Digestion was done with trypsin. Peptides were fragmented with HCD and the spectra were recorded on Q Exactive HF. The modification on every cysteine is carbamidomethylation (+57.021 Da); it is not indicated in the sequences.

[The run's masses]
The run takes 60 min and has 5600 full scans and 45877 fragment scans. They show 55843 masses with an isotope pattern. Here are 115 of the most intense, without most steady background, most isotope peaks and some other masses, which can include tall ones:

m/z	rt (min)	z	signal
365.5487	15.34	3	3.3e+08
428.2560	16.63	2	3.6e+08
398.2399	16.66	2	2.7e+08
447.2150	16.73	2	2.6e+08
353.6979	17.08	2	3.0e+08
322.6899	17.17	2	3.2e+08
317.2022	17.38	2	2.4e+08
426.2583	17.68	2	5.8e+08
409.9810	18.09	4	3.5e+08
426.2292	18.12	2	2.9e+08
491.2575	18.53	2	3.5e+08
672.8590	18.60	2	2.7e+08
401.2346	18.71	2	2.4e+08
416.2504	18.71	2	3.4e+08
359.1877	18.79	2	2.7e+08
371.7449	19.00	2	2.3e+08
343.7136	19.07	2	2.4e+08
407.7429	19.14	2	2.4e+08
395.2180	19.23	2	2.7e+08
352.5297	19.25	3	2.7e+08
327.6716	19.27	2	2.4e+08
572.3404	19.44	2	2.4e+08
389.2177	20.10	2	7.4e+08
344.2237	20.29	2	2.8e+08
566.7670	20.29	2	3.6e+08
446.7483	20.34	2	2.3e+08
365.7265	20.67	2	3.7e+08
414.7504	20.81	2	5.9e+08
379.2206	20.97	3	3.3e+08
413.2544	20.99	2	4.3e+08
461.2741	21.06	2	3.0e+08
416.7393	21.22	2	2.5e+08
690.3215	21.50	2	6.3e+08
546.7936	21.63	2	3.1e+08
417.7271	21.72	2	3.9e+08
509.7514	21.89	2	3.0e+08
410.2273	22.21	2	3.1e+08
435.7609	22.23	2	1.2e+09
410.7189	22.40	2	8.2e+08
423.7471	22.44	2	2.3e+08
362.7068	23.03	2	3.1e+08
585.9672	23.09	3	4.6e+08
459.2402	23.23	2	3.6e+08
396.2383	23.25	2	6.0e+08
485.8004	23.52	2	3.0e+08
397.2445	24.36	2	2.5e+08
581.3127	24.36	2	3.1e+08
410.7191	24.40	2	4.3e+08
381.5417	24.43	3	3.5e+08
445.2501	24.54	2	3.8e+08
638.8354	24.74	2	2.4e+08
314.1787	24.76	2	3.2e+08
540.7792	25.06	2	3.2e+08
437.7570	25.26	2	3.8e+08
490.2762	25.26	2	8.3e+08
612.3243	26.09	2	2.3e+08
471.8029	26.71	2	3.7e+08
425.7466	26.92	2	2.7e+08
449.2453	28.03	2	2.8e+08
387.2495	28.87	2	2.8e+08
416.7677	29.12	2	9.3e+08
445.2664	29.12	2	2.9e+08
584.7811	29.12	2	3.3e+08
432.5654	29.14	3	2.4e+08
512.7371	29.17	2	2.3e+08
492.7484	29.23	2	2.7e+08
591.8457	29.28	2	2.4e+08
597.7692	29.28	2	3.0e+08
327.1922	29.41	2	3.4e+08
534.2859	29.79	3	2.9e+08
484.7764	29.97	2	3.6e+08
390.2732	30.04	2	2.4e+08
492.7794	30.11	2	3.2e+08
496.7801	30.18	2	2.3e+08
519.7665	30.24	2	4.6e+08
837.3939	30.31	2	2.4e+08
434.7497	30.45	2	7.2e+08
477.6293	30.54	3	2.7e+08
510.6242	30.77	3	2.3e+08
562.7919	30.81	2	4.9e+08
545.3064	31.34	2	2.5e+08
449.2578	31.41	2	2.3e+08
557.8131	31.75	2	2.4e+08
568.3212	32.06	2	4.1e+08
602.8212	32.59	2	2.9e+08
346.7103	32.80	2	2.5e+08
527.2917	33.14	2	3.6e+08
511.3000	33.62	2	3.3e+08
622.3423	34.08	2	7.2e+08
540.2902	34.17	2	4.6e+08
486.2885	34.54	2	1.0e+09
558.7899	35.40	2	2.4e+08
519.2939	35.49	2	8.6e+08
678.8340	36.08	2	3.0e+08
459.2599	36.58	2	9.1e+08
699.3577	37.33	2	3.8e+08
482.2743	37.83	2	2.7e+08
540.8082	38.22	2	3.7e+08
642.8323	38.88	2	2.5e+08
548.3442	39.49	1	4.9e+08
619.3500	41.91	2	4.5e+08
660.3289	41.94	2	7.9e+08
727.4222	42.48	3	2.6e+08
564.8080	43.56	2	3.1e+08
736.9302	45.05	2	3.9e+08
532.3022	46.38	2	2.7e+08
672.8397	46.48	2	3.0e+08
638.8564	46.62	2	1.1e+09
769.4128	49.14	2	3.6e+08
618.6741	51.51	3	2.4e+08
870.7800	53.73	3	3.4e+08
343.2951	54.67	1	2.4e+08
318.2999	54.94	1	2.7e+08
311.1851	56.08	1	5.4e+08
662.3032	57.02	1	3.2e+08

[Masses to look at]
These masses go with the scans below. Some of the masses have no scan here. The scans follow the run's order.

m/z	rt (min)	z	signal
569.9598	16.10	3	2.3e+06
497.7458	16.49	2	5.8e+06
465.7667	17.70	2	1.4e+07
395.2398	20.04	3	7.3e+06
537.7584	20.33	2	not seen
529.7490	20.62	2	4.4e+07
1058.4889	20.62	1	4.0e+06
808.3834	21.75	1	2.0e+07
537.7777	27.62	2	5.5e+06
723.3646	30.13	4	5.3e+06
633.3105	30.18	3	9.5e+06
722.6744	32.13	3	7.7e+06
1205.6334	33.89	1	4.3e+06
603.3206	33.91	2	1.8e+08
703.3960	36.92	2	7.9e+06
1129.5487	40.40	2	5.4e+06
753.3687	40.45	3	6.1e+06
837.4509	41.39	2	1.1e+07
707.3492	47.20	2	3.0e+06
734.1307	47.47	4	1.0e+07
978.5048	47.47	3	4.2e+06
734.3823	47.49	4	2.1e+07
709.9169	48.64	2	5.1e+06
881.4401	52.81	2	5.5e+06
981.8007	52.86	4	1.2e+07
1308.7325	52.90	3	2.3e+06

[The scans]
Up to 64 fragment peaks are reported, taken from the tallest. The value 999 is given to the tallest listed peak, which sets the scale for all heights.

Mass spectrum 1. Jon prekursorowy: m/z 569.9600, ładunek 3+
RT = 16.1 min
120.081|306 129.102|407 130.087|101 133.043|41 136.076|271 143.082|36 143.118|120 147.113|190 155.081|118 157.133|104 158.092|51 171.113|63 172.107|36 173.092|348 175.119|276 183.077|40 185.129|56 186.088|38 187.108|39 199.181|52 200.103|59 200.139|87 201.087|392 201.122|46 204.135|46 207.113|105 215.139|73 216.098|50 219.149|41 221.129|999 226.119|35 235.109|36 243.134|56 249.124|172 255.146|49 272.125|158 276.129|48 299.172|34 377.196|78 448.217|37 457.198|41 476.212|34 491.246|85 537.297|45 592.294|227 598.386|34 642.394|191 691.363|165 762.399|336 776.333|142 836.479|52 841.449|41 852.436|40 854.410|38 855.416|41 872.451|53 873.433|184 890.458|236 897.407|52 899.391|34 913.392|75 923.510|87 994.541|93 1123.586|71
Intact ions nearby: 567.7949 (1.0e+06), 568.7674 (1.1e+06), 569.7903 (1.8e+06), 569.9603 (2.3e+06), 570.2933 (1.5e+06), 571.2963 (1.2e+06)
Peptide candidates:
1. AEAEALEASGHPLKER (prob. 0.99)
Matched peaks:
158.092 y1-NH3+
173.092 a2+
175.119 y1+
183.077 b2-H2O+
201.087 b2+
216.098 internal-ASG
272.125 b3+
642.394 y5+
836.479 y7+
923.510 y8+
994.541 y9+
1123.586 y10+

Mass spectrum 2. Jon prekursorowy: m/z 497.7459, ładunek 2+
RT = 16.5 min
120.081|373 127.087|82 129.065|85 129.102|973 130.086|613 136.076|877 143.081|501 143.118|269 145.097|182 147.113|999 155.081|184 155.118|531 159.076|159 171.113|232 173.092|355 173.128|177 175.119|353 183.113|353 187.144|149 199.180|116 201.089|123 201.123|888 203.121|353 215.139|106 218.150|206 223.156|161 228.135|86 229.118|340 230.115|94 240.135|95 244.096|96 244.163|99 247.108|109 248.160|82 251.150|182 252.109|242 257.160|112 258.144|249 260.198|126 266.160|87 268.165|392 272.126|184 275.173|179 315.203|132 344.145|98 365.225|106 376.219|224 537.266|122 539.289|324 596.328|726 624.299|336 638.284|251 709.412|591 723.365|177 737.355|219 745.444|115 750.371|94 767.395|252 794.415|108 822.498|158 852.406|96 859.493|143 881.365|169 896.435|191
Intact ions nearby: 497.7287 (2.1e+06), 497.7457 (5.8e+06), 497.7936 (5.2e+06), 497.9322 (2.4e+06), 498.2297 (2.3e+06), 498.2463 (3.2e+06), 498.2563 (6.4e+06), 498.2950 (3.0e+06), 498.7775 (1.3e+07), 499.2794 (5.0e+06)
Peptide candidates:
1. AAEVSGDFAK (prob. 0.99)
Matched peaks:
120.081 imm F
129.102 y1-H2O+
130.086 y1-NH3+
143.081 b2+
147.113 y1+
201.123 y2-NH3+
218.150 y2+
272.126 b3+
365.225 y3+
537.266 y5+
624.299 y6+
723.365 y7+
852.406 y8+

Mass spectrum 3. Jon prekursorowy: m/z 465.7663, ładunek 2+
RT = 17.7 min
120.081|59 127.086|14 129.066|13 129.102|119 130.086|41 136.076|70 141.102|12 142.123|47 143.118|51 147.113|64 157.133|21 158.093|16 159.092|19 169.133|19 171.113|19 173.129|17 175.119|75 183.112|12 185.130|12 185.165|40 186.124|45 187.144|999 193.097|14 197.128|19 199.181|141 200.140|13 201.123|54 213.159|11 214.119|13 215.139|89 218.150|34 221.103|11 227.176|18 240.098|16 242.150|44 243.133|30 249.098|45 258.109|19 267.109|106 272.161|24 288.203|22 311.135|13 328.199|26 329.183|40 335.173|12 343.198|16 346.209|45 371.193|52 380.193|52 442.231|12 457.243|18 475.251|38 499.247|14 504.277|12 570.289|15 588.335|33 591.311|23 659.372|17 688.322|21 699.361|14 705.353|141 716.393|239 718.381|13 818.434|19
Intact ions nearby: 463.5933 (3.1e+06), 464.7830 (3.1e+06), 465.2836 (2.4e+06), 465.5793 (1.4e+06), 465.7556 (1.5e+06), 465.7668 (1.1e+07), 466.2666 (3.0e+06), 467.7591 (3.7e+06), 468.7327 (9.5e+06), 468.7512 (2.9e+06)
Peptide candidates:
1. TLQLEQAK (prob. 0.99)
Matched peaks:
129.102 y1-H2O+
130.086 y1-NH3+
147.113 y1+
187.144 a2+
197.128 b2-H2O+
200.140 y2-H2O+
201.123 y2-NH3+
215.139 b2+
218.150 y2+
240.098 internal-EQ-H2O
242.150 internal-LQ
243.133 internal-LE
258.109 internal-EQ
328.199 y3-H2O+
329.183 y3-NH3+
343.198 b3+
346.209 y3+
371.193 internal-QLE
442.231 internal-LEQA
457.243 y4-H2O+
475.251 y4+
499.247 internal-QLEQ
588.335 y5+
699.361 y6-NH3+
716.393 y6+

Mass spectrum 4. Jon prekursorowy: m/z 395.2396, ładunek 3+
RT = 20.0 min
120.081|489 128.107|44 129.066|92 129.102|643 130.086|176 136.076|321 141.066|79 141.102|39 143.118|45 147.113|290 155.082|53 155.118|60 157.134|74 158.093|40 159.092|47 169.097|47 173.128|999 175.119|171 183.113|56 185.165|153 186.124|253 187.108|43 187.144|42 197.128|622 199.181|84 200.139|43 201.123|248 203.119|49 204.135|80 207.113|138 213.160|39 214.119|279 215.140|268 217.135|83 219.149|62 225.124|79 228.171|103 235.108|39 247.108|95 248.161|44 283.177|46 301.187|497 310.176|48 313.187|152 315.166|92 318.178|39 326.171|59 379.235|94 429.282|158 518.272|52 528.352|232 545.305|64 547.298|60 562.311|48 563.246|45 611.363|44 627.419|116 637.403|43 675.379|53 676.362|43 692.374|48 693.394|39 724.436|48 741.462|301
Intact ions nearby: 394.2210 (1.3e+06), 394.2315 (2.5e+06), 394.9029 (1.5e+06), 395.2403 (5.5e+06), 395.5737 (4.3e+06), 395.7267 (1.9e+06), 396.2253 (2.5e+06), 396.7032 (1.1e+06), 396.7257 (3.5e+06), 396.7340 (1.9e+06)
Peptide candidates:
1. ELTVNVVKPGK (prob. 0.99)
Matched peaks:
129.102 y1-H2O+
130.086 y1-NH3+
147.113 y1+
186.124 y2-H2O+
187.108 y2-NH3+
204.135 y2+
215.140 a2+
225.124 b2-H2O+
283.177 y3-H2O+
301.187 y3+
313.187 internal-VNV
315.166 internal-TVN
326.171 b3-H2O+
429.282 y4+
528.352 y5+
627.419 y6+
724.436 y7-NH3+
741.462 y7+

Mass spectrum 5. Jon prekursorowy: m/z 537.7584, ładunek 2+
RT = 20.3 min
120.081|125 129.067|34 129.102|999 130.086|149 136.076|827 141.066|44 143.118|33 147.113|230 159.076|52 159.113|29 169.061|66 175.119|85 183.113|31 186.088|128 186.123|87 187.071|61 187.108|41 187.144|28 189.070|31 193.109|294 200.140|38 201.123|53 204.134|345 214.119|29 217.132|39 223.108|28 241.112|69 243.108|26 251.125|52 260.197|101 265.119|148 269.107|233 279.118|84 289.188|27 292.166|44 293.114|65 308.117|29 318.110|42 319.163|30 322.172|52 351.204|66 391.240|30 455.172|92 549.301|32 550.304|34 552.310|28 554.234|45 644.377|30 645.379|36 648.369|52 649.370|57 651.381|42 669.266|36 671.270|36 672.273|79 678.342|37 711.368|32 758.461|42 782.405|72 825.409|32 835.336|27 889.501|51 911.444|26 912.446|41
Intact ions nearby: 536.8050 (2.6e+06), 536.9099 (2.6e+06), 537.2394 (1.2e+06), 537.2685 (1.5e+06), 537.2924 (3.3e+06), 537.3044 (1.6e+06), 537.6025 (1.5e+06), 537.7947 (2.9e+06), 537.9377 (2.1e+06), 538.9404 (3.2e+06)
Peptide candidates:
1. YEASSSVFGK (prob. 0.90)
Matched peaks:
120.081 imm F
129.102 y1-H2O+
130.086 y1-NH3+
136.076 imm Y
147.113 y1+
186.123 y2-H2O+
187.108 y2-NH3+
204.134 y2+
265.119 a2+
293.114 b2+
351.204 y3+
711.368 y7+
782.405 y8+
911.444 y9+

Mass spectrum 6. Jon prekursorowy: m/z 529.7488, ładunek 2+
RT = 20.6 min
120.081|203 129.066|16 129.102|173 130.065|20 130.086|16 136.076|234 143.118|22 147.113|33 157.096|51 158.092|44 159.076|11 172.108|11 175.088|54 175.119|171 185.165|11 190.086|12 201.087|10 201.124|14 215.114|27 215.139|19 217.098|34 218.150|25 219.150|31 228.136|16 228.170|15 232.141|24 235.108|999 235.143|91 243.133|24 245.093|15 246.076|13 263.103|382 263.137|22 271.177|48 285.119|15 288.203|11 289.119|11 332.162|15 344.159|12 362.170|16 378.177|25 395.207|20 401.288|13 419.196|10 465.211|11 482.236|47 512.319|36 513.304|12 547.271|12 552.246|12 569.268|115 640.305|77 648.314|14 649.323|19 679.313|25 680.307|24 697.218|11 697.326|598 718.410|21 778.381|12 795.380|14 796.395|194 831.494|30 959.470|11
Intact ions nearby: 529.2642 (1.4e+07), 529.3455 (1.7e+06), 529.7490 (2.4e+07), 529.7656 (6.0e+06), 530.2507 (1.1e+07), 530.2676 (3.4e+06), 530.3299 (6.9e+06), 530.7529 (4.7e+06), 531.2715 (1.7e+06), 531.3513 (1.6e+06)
Peptide candidates:
1. DFVGASSYGR (prob. 0.99)
Matched peaks:
120.081 imm F
129.066 internal-GA
129.102 internal-VG-CO
136.076 imm Y
157.096 internal-VG
158.092 y1-NH3+
159.076 internal-AS
175.119 y1+
215.114 y2-NH3+
228.136 internal-VGA
232.141 y2+
235.108 a2+
245.093 b2-H2O+
263.103 b2+
344.159 b3-H2O+
362.170 b3+
378.177 y3-NH3+
395.207 y3+
419.196 b4+
465.211 y4-NH3+
482.236 y4+
552.246 y5-NH3+
569.268 y5+
640.305 y6+
679.313 y7-H2O+
680.307 y7-NH3+
697.326 y7+
778.381 y8-H2O+
796.395 y8+

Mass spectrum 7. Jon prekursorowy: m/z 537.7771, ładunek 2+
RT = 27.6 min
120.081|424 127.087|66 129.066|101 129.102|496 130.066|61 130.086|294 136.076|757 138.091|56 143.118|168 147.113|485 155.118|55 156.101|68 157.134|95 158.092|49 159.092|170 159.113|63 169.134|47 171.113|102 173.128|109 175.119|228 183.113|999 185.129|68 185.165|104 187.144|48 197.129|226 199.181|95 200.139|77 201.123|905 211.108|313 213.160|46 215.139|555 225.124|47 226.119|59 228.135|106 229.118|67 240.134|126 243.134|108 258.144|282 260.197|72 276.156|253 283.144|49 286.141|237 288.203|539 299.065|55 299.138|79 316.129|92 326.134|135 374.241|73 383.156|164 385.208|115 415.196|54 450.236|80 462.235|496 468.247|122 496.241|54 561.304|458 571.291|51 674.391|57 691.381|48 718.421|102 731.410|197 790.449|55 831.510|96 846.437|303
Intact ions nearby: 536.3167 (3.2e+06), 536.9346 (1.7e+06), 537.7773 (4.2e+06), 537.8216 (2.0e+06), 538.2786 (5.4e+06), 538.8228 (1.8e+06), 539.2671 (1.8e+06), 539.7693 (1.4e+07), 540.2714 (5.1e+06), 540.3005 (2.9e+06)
Peptide candidates:
1. EVDGIVWEK (prob. 0.99)
Matched peaks:
129.102 y1-H2O+
130.086 y1-NH3+
147.113 y1+
159.092 imm W
201.123 a2+
211.108 b2-H2O+
229.118 b2+
258.144 y2-H2O+
276.156 y2+
286.141 internal-DGI
326.134 b3-H2O+
383.156 b4-H2O+
385.208 internal-VDGI
415.196 internal-VWE
462.235 y3+
496.241 b5-H2O+
561.304 y4+
674.391 y5+
731.410 y6+
846.437 y7+

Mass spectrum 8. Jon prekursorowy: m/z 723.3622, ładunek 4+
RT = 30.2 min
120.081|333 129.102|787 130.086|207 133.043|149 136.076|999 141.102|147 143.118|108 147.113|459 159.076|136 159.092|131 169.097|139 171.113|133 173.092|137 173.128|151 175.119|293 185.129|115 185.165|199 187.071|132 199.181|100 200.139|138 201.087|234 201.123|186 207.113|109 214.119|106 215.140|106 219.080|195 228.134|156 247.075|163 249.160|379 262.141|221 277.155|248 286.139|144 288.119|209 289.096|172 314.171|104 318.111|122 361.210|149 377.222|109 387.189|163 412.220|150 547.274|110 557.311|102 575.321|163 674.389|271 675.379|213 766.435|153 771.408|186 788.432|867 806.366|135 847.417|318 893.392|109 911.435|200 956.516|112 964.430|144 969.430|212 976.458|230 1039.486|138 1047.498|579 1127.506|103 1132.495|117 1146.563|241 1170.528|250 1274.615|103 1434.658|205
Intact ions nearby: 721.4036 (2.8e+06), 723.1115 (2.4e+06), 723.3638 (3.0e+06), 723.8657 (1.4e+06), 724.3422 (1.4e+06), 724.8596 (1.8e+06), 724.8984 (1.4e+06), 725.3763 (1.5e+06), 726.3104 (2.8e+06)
Peptide candidates:
1. KTFPTVNPATGEVICQVAEGDKADVDK picked at isotope +1 (prob. 0.99)
Matched peaks:
120.081 imm F
129.102 y1-H2O+
130.086 y1-NH3+
133.043 imm C(cam)
147.113 y1+
262.141 y2+
286.139 internal-GEV
288.119 internal-TGE
361.210 y3+
377.222 b3+
387.189 y7-NH3++
412.220 internal-PTVN
547.274 y5+
557.311 b5-H2O+
575.321 b5+
674.389 b6+
675.379 y6+
771.408 b7-NH3+
788.432 b7+
847.417 y8+
956.516 b9+
976.458 y9+
1047.498 y10+
1146.563 y11+
1274.615 y12+
1434.658 y13+

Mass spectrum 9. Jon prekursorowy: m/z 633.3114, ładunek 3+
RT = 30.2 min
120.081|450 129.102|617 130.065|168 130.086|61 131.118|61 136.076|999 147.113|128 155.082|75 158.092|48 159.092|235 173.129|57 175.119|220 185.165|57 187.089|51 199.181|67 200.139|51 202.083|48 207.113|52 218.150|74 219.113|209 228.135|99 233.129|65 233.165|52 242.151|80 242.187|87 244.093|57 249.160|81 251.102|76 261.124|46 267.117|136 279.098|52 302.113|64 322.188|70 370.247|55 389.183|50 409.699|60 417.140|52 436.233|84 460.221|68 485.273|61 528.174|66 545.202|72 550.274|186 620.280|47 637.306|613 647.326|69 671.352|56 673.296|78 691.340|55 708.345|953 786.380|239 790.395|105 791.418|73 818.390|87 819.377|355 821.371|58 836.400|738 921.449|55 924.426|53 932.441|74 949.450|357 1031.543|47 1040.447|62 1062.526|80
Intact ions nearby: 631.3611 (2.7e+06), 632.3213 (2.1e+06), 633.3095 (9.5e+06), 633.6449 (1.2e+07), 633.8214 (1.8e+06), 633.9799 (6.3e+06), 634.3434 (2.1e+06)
Peptide candidates:
1. IKQDWDYLQASNNFR (prob. 0.99)
Matched peaks:
120.081 imm F
136.076 imm Y
158.092 y1-NH3+
159.092 imm W
175.119 y1+
202.083 internal-SN
242.151 internal-LQ
242.187 b2+
244.093 internal-QD
251.102 internal-DY-CO
279.098 internal-DY
302.113 internal-DW
322.188 y2+
370.247 b3+
409.699 y7-H2O++
417.140 internal-DWD
436.233 y3+
485.273 b4+
545.202 internal-QDWD
550.274 y4+
620.280 y5-NH3+
637.306 y5+
671.352 b5+
708.345 y6+
786.380 b6+
818.390 y7-H2O+
819.377 y7-NH3+
836.400 y7+
921.449 a7+
949.450 b7+
1062.526 b8+

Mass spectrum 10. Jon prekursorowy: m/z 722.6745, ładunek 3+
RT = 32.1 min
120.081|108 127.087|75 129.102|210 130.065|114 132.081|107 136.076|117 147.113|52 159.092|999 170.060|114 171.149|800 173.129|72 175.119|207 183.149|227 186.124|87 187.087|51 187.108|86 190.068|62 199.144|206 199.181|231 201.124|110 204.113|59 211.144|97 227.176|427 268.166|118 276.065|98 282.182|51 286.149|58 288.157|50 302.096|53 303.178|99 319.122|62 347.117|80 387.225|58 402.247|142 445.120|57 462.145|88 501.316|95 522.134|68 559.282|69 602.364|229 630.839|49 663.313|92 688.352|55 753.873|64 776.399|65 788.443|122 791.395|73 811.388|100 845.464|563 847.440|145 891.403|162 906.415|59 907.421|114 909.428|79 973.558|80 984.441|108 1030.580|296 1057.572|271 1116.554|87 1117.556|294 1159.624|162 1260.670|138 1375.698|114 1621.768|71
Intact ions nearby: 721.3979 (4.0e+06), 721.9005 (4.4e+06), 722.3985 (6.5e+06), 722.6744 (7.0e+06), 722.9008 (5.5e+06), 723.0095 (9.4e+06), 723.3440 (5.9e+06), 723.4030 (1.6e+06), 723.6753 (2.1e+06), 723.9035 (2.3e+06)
Peptide candidates:
1. VVWCDMDTEGKGWTVVQR (prob. 0.99)
Matched peaks:
159.092 imm W
171.149 a2+
173.129 internal-TV-CO
175.119 y1+
186.124 internal-GK
199.144 b2+
201.124 internal-TV
276.065 internal-CD
286.149 y2-NH3+
303.178 y2+
319.122 internal-WC-CO
347.117 internal-WC
402.247 y3+
462.145 internal-WCD
501.316 y4+
522.134 internal-CDMD
602.364 y5+
630.839 y11++
688.352 y12++
753.873 y13++
788.443 y6+
811.388 y14++
845.464 y7+
891.403 y15++
973.558 y8+
984.441 y16++
1030.580 y9+
1159.624 y10+
1260.670 y11+
1375.698 y12+
1621.768 y14+

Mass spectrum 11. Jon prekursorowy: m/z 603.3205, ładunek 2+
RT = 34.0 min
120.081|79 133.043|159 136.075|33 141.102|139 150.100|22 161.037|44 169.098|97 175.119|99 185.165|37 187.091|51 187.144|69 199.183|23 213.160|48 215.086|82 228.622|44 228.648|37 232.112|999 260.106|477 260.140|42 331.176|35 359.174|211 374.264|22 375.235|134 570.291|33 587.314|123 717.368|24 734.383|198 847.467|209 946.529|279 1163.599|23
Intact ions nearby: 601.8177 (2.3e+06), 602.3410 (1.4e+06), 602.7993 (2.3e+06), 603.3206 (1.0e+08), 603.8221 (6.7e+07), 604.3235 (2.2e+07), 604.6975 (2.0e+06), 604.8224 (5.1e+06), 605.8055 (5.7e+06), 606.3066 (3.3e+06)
Peptide candidates:
1. CVVIFPDSIR (prob. 0.99)
Matched peaks:
120.081 imm F
133.043 a1+
175.119 y1+
185.165 internal-VI-CO
213.160 internal-VI
232.112 a2+
260.106 b2+
331.176 a3+
359.174 b3+
375.235 y3+
570.291 y5-NH3+
587.314 y5+
734.383 y6+
847.467 y7+
946.529 y8+

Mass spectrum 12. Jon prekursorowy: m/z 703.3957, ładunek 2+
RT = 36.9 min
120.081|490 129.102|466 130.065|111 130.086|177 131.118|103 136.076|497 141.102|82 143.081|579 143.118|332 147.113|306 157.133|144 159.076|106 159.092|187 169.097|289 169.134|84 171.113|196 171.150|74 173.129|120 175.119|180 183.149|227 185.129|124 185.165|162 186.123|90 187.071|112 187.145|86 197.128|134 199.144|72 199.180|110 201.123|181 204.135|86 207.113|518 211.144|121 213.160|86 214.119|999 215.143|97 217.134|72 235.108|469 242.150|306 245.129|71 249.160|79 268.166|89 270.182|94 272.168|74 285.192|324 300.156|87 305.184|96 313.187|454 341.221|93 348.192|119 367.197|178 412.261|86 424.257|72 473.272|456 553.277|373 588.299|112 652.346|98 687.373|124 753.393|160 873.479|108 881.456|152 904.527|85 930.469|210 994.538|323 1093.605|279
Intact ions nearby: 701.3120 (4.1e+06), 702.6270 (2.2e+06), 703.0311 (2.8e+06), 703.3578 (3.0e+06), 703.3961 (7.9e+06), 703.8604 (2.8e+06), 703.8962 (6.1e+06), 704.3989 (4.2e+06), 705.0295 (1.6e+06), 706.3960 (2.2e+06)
Peptide candidates:
1. AAAVVLQTVWGYK (prob. 0.98)
Matched peaks:
129.102 y1-H2O+
130.086 y1-NH3+
136.076 imm Y
143.081 b2+
147.113 y1+
159.092 imm W
186.123 a3+
214.119 b3+
242.150 internal-AAV
270.182 internal-AVV
285.192 a4+
313.187 b4+
341.221 internal-VLQ
367.197 y3+
553.277 y4+
652.346 y5+
753.393 y6+
881.456 y7+
994.538 y8+
1093.605 y9+

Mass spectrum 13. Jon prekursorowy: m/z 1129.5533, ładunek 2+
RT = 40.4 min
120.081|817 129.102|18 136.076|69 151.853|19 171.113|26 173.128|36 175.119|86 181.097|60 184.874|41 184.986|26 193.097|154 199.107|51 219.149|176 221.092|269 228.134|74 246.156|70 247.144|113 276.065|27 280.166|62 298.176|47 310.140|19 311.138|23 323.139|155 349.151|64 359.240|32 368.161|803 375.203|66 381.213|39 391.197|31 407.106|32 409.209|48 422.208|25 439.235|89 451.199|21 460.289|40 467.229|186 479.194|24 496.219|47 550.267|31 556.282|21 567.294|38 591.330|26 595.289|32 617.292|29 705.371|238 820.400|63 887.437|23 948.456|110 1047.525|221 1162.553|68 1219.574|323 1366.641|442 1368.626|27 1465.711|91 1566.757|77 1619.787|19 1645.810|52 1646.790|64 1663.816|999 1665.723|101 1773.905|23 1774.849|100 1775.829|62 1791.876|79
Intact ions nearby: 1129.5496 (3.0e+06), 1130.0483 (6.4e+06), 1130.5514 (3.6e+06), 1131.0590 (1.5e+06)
Peptide candidates:
1. GYFVQPTVFGDVQDNMTIAR (prob. 0.99)
Matched peaks:
120.081 imm F
136.076 imm Y
171.113 internal-PT-CO
175.119 y1+
181.097 internal-PT-H2O
193.097 a2+
199.107 internal-PT
219.149 internal-FV-CO
221.092 b2+
228.134 internal-VQ
246.156 y2+
247.144 internal-FV
280.166 internal-PTV-H2O
298.176 internal-PTV
311.138 internal-YF
359.240 y3+
368.161 b3+
375.203 internal-FVQ
439.235 a4+
460.289 y4+
467.229 b4+
567.294 a5+
591.330 y5+
595.289 b5+
617.292 internal-PTVFGD
705.371 y6+
820.400 y7+
887.437 y16-H2O++
948.456 y8+
1047.525 y9+
1162.553 y10+
1219.574 y11+
1366.641 y12+
1465.711 y13+
1566.757 y14+
1645.810 y15-H2O+
1646.790 y15-NH3+
1663.816 y15+
1774.849 y16-NH3+
1791.876 y16+

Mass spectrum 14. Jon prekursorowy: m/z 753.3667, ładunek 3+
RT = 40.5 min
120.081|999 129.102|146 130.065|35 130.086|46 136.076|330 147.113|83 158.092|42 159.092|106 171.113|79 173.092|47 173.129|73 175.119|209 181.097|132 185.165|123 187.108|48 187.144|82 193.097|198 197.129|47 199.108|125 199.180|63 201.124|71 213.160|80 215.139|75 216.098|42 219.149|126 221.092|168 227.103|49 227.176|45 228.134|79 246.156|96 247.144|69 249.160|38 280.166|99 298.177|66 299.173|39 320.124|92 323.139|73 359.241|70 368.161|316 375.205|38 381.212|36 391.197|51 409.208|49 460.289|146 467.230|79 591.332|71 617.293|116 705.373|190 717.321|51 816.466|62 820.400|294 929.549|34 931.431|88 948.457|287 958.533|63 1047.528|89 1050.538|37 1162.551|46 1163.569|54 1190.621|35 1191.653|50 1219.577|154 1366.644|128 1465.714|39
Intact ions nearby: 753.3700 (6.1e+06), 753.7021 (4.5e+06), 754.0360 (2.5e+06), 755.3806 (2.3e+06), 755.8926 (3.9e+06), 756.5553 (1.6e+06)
The same neutral mass as scan 13, in a different charge state and at about the same time. Recurring here: scan 13's y6+, y7+, y8+, y9+, y10+, y11+, y12+ and y13+.
Peptide candidates:
1. GYFVQPTVFGDVQDNMTIAR (prob. 0.99)
Matched peaks:
120.081 imm F
136.076 imm Y
158.092 y1-NH3+
171.113 internal-PT-CO
173.129 internal-TV-CO
175.119 y1+
181.097 internal-PT-H2O
187.144 internal-TI-CO
193.097 a2+
197.129 internal-TI-H2O
199.108 internal-PT
201.124 internal-TV
215.139 internal-TI
219.149 internal-FV-CO
221.092 b2+
228.134 internal-VQ
246.156 y2+
247.144 internal-FV
280.166 internal-PTV-H2O
298.177 internal-PTV
320.124 internal-FGD
359.241 y3+
368.161 b3+
375.205 internal-FVQ
460.289 y4+
467.230 b4+
591.332 y5+
617.293 internal-PTVFGD
705.373 y6+
820.400 y7+
931.431 y8-NH3+
948.457 y8+
1047.528 y9+
1162.551 y10+
1219.577 y11+
1366.644 y12+
1465.714 y13+

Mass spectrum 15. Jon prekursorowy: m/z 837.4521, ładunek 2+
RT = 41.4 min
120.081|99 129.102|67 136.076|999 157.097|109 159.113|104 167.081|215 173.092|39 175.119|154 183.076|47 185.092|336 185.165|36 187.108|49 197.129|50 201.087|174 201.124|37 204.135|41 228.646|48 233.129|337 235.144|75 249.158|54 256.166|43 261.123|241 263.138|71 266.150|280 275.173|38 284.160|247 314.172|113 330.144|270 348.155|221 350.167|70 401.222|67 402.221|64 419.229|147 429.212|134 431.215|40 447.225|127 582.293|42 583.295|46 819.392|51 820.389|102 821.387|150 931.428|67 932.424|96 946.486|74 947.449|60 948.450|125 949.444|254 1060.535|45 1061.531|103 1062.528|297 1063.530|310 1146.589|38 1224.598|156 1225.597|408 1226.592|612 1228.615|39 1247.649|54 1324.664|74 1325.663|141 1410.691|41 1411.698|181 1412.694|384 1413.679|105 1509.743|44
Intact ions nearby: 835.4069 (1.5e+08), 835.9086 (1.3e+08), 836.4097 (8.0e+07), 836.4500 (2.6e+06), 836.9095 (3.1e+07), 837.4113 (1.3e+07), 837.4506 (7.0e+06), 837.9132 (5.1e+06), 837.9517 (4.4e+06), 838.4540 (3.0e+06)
Peptide candidates: unknown

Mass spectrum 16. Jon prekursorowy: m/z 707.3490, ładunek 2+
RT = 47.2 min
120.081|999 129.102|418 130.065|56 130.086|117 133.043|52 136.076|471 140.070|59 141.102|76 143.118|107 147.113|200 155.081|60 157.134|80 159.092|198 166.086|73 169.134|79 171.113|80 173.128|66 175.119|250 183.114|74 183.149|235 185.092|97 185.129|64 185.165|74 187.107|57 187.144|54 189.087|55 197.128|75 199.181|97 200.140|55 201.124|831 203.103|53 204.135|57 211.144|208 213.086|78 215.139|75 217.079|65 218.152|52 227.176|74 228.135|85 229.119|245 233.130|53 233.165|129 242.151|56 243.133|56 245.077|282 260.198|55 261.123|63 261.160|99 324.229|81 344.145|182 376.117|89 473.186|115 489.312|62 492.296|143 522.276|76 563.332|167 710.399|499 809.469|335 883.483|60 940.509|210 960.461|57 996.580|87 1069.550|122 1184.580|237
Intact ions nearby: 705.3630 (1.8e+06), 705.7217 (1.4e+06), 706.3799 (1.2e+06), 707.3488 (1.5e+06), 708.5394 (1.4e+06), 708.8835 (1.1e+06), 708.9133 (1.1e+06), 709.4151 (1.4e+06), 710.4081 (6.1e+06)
Peptide candidates:
1. DIDEMVFAGFLR picked at isotope +1 (prob. 0.99)
Matched peaks:
120.081 imm F
175.119 y1+
201.124 a2+
229.119 b2+
233.165 internal-FL-CO
245.077 internal-DE
261.160 internal-FL
344.145 b3+
376.117 internal-DEM
473.186 b4+
492.296 y4+
563.332 y5+
710.399 y6+
809.469 y7+
940.509 y8+
1069.550 y9+
1184.580 y10+

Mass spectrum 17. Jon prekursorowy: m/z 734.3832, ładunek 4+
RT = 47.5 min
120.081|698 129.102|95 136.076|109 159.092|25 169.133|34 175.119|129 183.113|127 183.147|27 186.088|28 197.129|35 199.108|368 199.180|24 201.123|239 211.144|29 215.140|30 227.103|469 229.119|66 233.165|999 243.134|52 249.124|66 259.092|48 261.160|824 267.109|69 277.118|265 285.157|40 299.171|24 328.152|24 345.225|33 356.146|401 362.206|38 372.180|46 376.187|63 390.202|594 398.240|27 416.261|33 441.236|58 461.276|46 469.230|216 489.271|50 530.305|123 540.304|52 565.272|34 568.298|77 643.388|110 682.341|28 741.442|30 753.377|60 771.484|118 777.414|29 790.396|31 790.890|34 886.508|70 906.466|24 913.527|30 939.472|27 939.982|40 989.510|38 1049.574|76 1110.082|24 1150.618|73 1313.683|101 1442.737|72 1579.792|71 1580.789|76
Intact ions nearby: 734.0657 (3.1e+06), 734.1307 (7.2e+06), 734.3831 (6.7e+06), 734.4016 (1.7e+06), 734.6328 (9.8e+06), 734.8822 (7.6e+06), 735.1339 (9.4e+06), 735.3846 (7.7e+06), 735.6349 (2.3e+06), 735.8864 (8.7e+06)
Peptide candidates:
1. LFEVPEELVNAIHEYTYDKLNAAVR picked at isotope +1 (prob. 0.98)
Matched peaks:
120.081 imm F
136.076 imm Y
169.133 internal-VP-CO
175.119 y1+
186.088 internal-NA
197.129 internal-VP
199.108 internal-PE-CO
201.123 internal-EV-CO
215.140 internal-EL-CO
227.103 internal-PE
229.119 internal-EV
233.165 a2+
243.134 internal-EL
249.124 internal-FE-CO
259.092 internal-EE
261.160 b2+
267.109 internal-HE
277.118 internal-FE
285.157 internal-VNA
299.171 internal-NAI
345.225 y3+
356.146 internal-PEE
362.206 a3+
376.187 internal-FEV
390.202 b3+
398.240 internal-LVNA
416.261 y4+
461.276 a4+
469.230 internal-PEEL
489.271 b4+
530.305 y5+
568.298 internal-PEELV
643.388 y6+
682.341 internal-PEELVN
771.484 y7+
790.396 y13++
886.508 y8+
939.472 y16++
939.982 y16++ M+1
1049.574 y9+
1110.082 y19++
1150.618 y10+
1313.683 y11+
1442.737 y12+
1579.792 y13+
1580.789 y13+ M+1

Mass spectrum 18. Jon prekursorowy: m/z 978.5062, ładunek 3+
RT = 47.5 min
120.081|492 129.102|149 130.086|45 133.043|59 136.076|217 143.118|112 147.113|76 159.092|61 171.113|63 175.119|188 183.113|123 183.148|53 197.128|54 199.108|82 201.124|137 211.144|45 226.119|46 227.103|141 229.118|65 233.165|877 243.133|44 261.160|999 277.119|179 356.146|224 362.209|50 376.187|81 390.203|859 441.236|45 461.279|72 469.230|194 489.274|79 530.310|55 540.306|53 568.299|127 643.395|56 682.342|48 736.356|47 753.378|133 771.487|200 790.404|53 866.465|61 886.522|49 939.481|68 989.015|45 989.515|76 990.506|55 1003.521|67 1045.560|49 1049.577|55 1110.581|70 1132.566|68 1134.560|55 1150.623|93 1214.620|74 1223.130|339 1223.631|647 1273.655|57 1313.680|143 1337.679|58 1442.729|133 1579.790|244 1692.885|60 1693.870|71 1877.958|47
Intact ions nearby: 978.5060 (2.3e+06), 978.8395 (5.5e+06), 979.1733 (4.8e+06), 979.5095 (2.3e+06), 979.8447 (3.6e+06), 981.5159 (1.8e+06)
Peptide candidates:
1. LFEVPEELVNAIHEYTYDKLNAAVR (prob. 0.99)
Matched peaks:
120.081 imm F
136.076 imm Y
143.118 internal-AV-CO
171.113 internal-AV
175.119 y1+
197.128 internal-VP
199.108 internal-PE-CO
201.124 internal-EV-CO
227.103 internal-PE
229.118 internal-EV
233.165 a2+
243.133 internal-EL
261.160 b2+
277.119 internal-FE
356.146 internal-PEE
362.209 a3+
376.187 internal-FEV
390.203 b3+
461.279 a4+
469.230 internal-PEEL
489.274 b4+
530.310 y5+
568.299 internal-PEELV
643.395 y6+
682.342 internal-PEELVN
771.487 y7+
790.404 y13++
886.522 y8+
939.481 y16++
989.015 y17++
989.515 y17++ M+1
1045.560 y18++
1049.577 y9+
1150.623 y10+
1214.620 y21-NH3++
1223.130 y21++
1223.631 b11-H2O+
1313.680 y11+
1442.729 y12+
1579.790 y13+
1692.885 y14+
1877.958 y16+

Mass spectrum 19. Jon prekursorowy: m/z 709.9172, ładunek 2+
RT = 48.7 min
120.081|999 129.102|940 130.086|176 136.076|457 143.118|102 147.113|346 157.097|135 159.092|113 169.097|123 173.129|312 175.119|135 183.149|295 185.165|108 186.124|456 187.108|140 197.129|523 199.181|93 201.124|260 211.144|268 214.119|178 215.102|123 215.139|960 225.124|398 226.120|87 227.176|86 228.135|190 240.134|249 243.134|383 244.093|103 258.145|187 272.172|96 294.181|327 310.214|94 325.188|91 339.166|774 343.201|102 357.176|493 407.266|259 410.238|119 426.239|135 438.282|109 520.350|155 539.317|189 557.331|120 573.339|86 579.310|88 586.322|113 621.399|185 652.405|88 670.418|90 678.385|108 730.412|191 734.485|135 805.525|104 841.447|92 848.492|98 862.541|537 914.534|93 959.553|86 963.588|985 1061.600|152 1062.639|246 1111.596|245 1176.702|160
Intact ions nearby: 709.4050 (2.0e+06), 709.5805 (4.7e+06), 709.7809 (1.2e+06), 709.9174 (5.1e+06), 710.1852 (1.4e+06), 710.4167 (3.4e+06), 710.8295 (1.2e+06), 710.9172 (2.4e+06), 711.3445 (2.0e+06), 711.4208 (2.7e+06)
Peptide candidates:
1. ELNVTGALTLLFK (prob. 0.99)
Matched peaks:
120.081 imm F
129.102 y1-H2O+
130.086 y1-NH3+
147.113 y1+
173.129 internal-VT-CO
186.124 internal-NV-CO
199.181 internal-LL-CO
201.124 internal-VT
214.119 internal-NV
215.139 a2+
225.124 b2-H2O+
227.176 internal-LL
228.135 internal-LN
240.134 internal-VTG-H2O
243.134 b2+
258.145 internal-VTG
294.181 y2+
339.166 b3-H2O+
343.201 internal-TGAL
357.176 b3+
407.266 y3+
520.350 y4+
621.399 y5+
734.485 y6+
805.525 y7+
862.541 y8+
963.588 y9+
1176.702 y11+

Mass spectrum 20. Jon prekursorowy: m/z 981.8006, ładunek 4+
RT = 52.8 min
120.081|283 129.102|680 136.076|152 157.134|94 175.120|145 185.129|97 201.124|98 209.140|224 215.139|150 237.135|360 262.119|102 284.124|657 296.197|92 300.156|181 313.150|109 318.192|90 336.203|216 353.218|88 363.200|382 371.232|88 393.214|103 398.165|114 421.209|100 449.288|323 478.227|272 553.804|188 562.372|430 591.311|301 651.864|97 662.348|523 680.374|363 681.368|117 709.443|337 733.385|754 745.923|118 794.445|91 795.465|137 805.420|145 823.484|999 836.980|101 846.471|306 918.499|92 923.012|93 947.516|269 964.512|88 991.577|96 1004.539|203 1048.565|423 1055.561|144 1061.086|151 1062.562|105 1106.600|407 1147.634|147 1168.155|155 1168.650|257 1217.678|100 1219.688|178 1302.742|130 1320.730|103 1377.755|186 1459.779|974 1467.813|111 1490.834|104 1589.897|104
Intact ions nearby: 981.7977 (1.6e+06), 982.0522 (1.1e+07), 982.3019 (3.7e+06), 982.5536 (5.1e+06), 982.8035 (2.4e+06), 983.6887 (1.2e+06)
Peptide candidates:
1. HIVVIFNPADITGLITLLYSGLKPSQVSTLAALDSTR (prob. 0.98)
Matched peaks:
120.081 imm F
136.076 imm Y
157.134 internal-LA-CO
175.120 y1+
185.129 internal-LA
215.139 internal-IT
262.119 internal-FN
284.124 internal-PAD
300.156 internal-ADI
313.150 internal-PSQ
363.200 y3+
398.165 internal-NPAD
421.209 internal-LYSG
449.288 b4+
478.227 y4+
553.804 b10++
562.372 b5+
591.311 y5+
651.864 b12-H2O++
662.348 y6+
680.374 b13-H2O++
709.443 b6+
733.385 y7+
745.923 b14++
823.484 b7+
846.471 y8+
947.516 y9+
991.577 b9+
1106.600 b10+
1217.678 y23++
1219.688 b11+
1302.742 y25++
1320.730 b12+
1377.755 b13+
1490.834 b14+

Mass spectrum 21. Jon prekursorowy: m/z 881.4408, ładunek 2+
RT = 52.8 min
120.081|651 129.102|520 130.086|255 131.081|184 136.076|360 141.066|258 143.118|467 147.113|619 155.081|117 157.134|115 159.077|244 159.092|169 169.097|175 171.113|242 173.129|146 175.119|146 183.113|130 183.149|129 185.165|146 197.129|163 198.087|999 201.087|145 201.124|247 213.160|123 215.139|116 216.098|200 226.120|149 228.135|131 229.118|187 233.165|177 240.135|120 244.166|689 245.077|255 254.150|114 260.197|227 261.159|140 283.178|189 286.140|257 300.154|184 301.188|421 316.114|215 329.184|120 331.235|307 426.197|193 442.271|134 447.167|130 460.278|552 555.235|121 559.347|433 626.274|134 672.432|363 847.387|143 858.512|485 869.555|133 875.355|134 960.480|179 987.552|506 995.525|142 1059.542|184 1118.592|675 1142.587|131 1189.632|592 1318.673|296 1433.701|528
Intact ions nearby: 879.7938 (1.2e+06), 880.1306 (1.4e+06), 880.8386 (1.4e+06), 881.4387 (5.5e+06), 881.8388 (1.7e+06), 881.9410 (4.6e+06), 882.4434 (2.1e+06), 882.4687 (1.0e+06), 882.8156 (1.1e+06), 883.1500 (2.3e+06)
Peptide candidates:
1. GTGLDEAMEWLVEALK (prob. 0.99)
Matched peaks:
129.102 y1-H2O+
130.086 y1-NH3+
131.081 a2+
141.066 b2-H2O+
143.118 internal-GL-CO
147.113 y1+
159.077 b2+
159.092 imm W
171.113 internal-GL
185.165 internal-LV-CO
198.087 b3-H2O+
201.087 internal-EA
201.124 internal-LD-CO
213.160 internal-LV
216.098 b3+
229.118 internal-LD
245.077 internal-DE
260.197 y2+
286.140 internal-GLD
300.154 internal-VEA
301.188 a4+
316.114 internal-DEA
329.184 b4+
331.235 y3+
426.197 b5-H2O+
442.271 y4-H2O+
460.278 y4+
559.347 y5+
626.274 b7-H2O+
672.432 y6+
858.512 y7+
987.552 y8+
1118.592 y9+
1189.632 y10+
1318.673 y11+
1433.701 y12+

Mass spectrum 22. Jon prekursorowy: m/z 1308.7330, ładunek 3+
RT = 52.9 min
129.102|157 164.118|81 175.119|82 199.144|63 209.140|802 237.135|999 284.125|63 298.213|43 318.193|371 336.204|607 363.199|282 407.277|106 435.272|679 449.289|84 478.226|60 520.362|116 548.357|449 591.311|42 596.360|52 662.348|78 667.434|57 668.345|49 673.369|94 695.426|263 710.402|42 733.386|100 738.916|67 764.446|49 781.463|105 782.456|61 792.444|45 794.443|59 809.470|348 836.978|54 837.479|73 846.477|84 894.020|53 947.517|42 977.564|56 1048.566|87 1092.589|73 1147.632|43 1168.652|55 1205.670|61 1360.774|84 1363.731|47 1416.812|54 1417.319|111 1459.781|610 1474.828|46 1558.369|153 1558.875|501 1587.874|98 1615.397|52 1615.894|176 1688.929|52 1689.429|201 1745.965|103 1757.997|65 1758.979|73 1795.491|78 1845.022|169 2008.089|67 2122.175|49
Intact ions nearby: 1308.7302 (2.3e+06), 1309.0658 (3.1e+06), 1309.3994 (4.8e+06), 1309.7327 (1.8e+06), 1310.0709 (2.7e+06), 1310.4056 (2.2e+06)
Same neutral mass as scan 20, in a different charge state and at about the same time. Recurring here: that scan's y1+, y3+, y4+, y5+, y6+, y7+, y8+ and y9+.
Peptide candidates:
1. HIVVIFNPADITGLITLLYSGLKPSQVSTLAALDSTR (prob. 0.85)
Matched peaks:
175.119 y1+
363.199 y3+
449.289 b4+
478.226 y4+
591.311 y5+
662.348 y6+
733.386 y7+
846.477 y8+
947.517 y9+

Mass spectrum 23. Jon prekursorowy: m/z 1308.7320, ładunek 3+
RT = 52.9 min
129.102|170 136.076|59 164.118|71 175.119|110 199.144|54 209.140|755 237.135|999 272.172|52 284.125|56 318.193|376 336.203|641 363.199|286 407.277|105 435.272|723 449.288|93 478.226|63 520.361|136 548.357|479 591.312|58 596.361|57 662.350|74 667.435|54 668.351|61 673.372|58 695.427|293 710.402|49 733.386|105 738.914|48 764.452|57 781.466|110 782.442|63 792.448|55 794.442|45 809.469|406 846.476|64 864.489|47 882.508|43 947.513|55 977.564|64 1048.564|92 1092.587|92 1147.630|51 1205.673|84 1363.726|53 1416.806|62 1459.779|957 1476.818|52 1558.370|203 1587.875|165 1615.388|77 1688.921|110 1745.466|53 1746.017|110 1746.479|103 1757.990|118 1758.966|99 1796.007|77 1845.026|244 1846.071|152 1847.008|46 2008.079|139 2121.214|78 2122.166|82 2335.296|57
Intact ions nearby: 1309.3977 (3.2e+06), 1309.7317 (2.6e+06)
Same neutral mass as scan 20, in a different charge state and at about the same time. Shared peaks include scan 20's y1+, y3+, y4+, y5+, y6+, y7+, y8+ and y9+.
Peptide candidates:
1. HIVVIFNPADITGLITLLYSGLKPSQVSTLAALDSTR (prob. 0.85)
Matched peaks:
136.076 imm Y
175.119 y1+
363.199 y3+
449.288 b4+
478.226 y4+
591.312 y5+
662.350 y6+
733.386 y7+
846.476 y8+
947.513 y9+

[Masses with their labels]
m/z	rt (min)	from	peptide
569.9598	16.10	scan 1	AEAEALEASGHPLKER
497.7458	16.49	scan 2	AAEVSGDFAK
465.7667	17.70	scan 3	TLQLEQAK
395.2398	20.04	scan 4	ELTVNVVKPGK
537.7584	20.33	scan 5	YEASSSVFGK
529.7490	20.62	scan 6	DFVGASSYGR
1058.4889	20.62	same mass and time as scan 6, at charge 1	DFVGASSYGR
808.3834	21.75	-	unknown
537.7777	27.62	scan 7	EVDGIVWEK
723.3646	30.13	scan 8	KTFPTVNPATGEVICQVAEGDKADVDK picked at isotope +1
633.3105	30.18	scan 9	IKQDWDYLQASNNFR
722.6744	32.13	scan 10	VVWCDMDTEGKGWTVVQR
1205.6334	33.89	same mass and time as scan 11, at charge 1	CVVIFPDSIR
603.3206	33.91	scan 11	CVVIFPDSIR
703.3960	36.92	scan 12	AAAVVLQTVWGYK
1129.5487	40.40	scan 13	GYFVQPTVFGDVQDNMTIAR
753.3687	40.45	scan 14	GYFVQPTVFGDVQDNMTIAR
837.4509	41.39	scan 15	unknown
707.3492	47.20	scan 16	DIDEMVFAGFLR picked at isotope +1
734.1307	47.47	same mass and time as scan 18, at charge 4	LFEVPEELVNAIHEYTYDKLNAAVR
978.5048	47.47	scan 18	LFEVPEELVNAIHEYTYDKLNAAVR
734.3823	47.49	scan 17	LFEVPEELVNAIHEYTYDKLNAAVR picked at isotope +1
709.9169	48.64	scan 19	ELNVTGALTLLFK
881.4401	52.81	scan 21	GTGLDEAMEWLVEALK
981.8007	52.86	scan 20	HIVVIFNPADITGLITLLYSGLKPSQVSTLAALDSTR
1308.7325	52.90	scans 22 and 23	HIVVIFNPADITGLITLLYSGLKPSQVSTLAALDSTR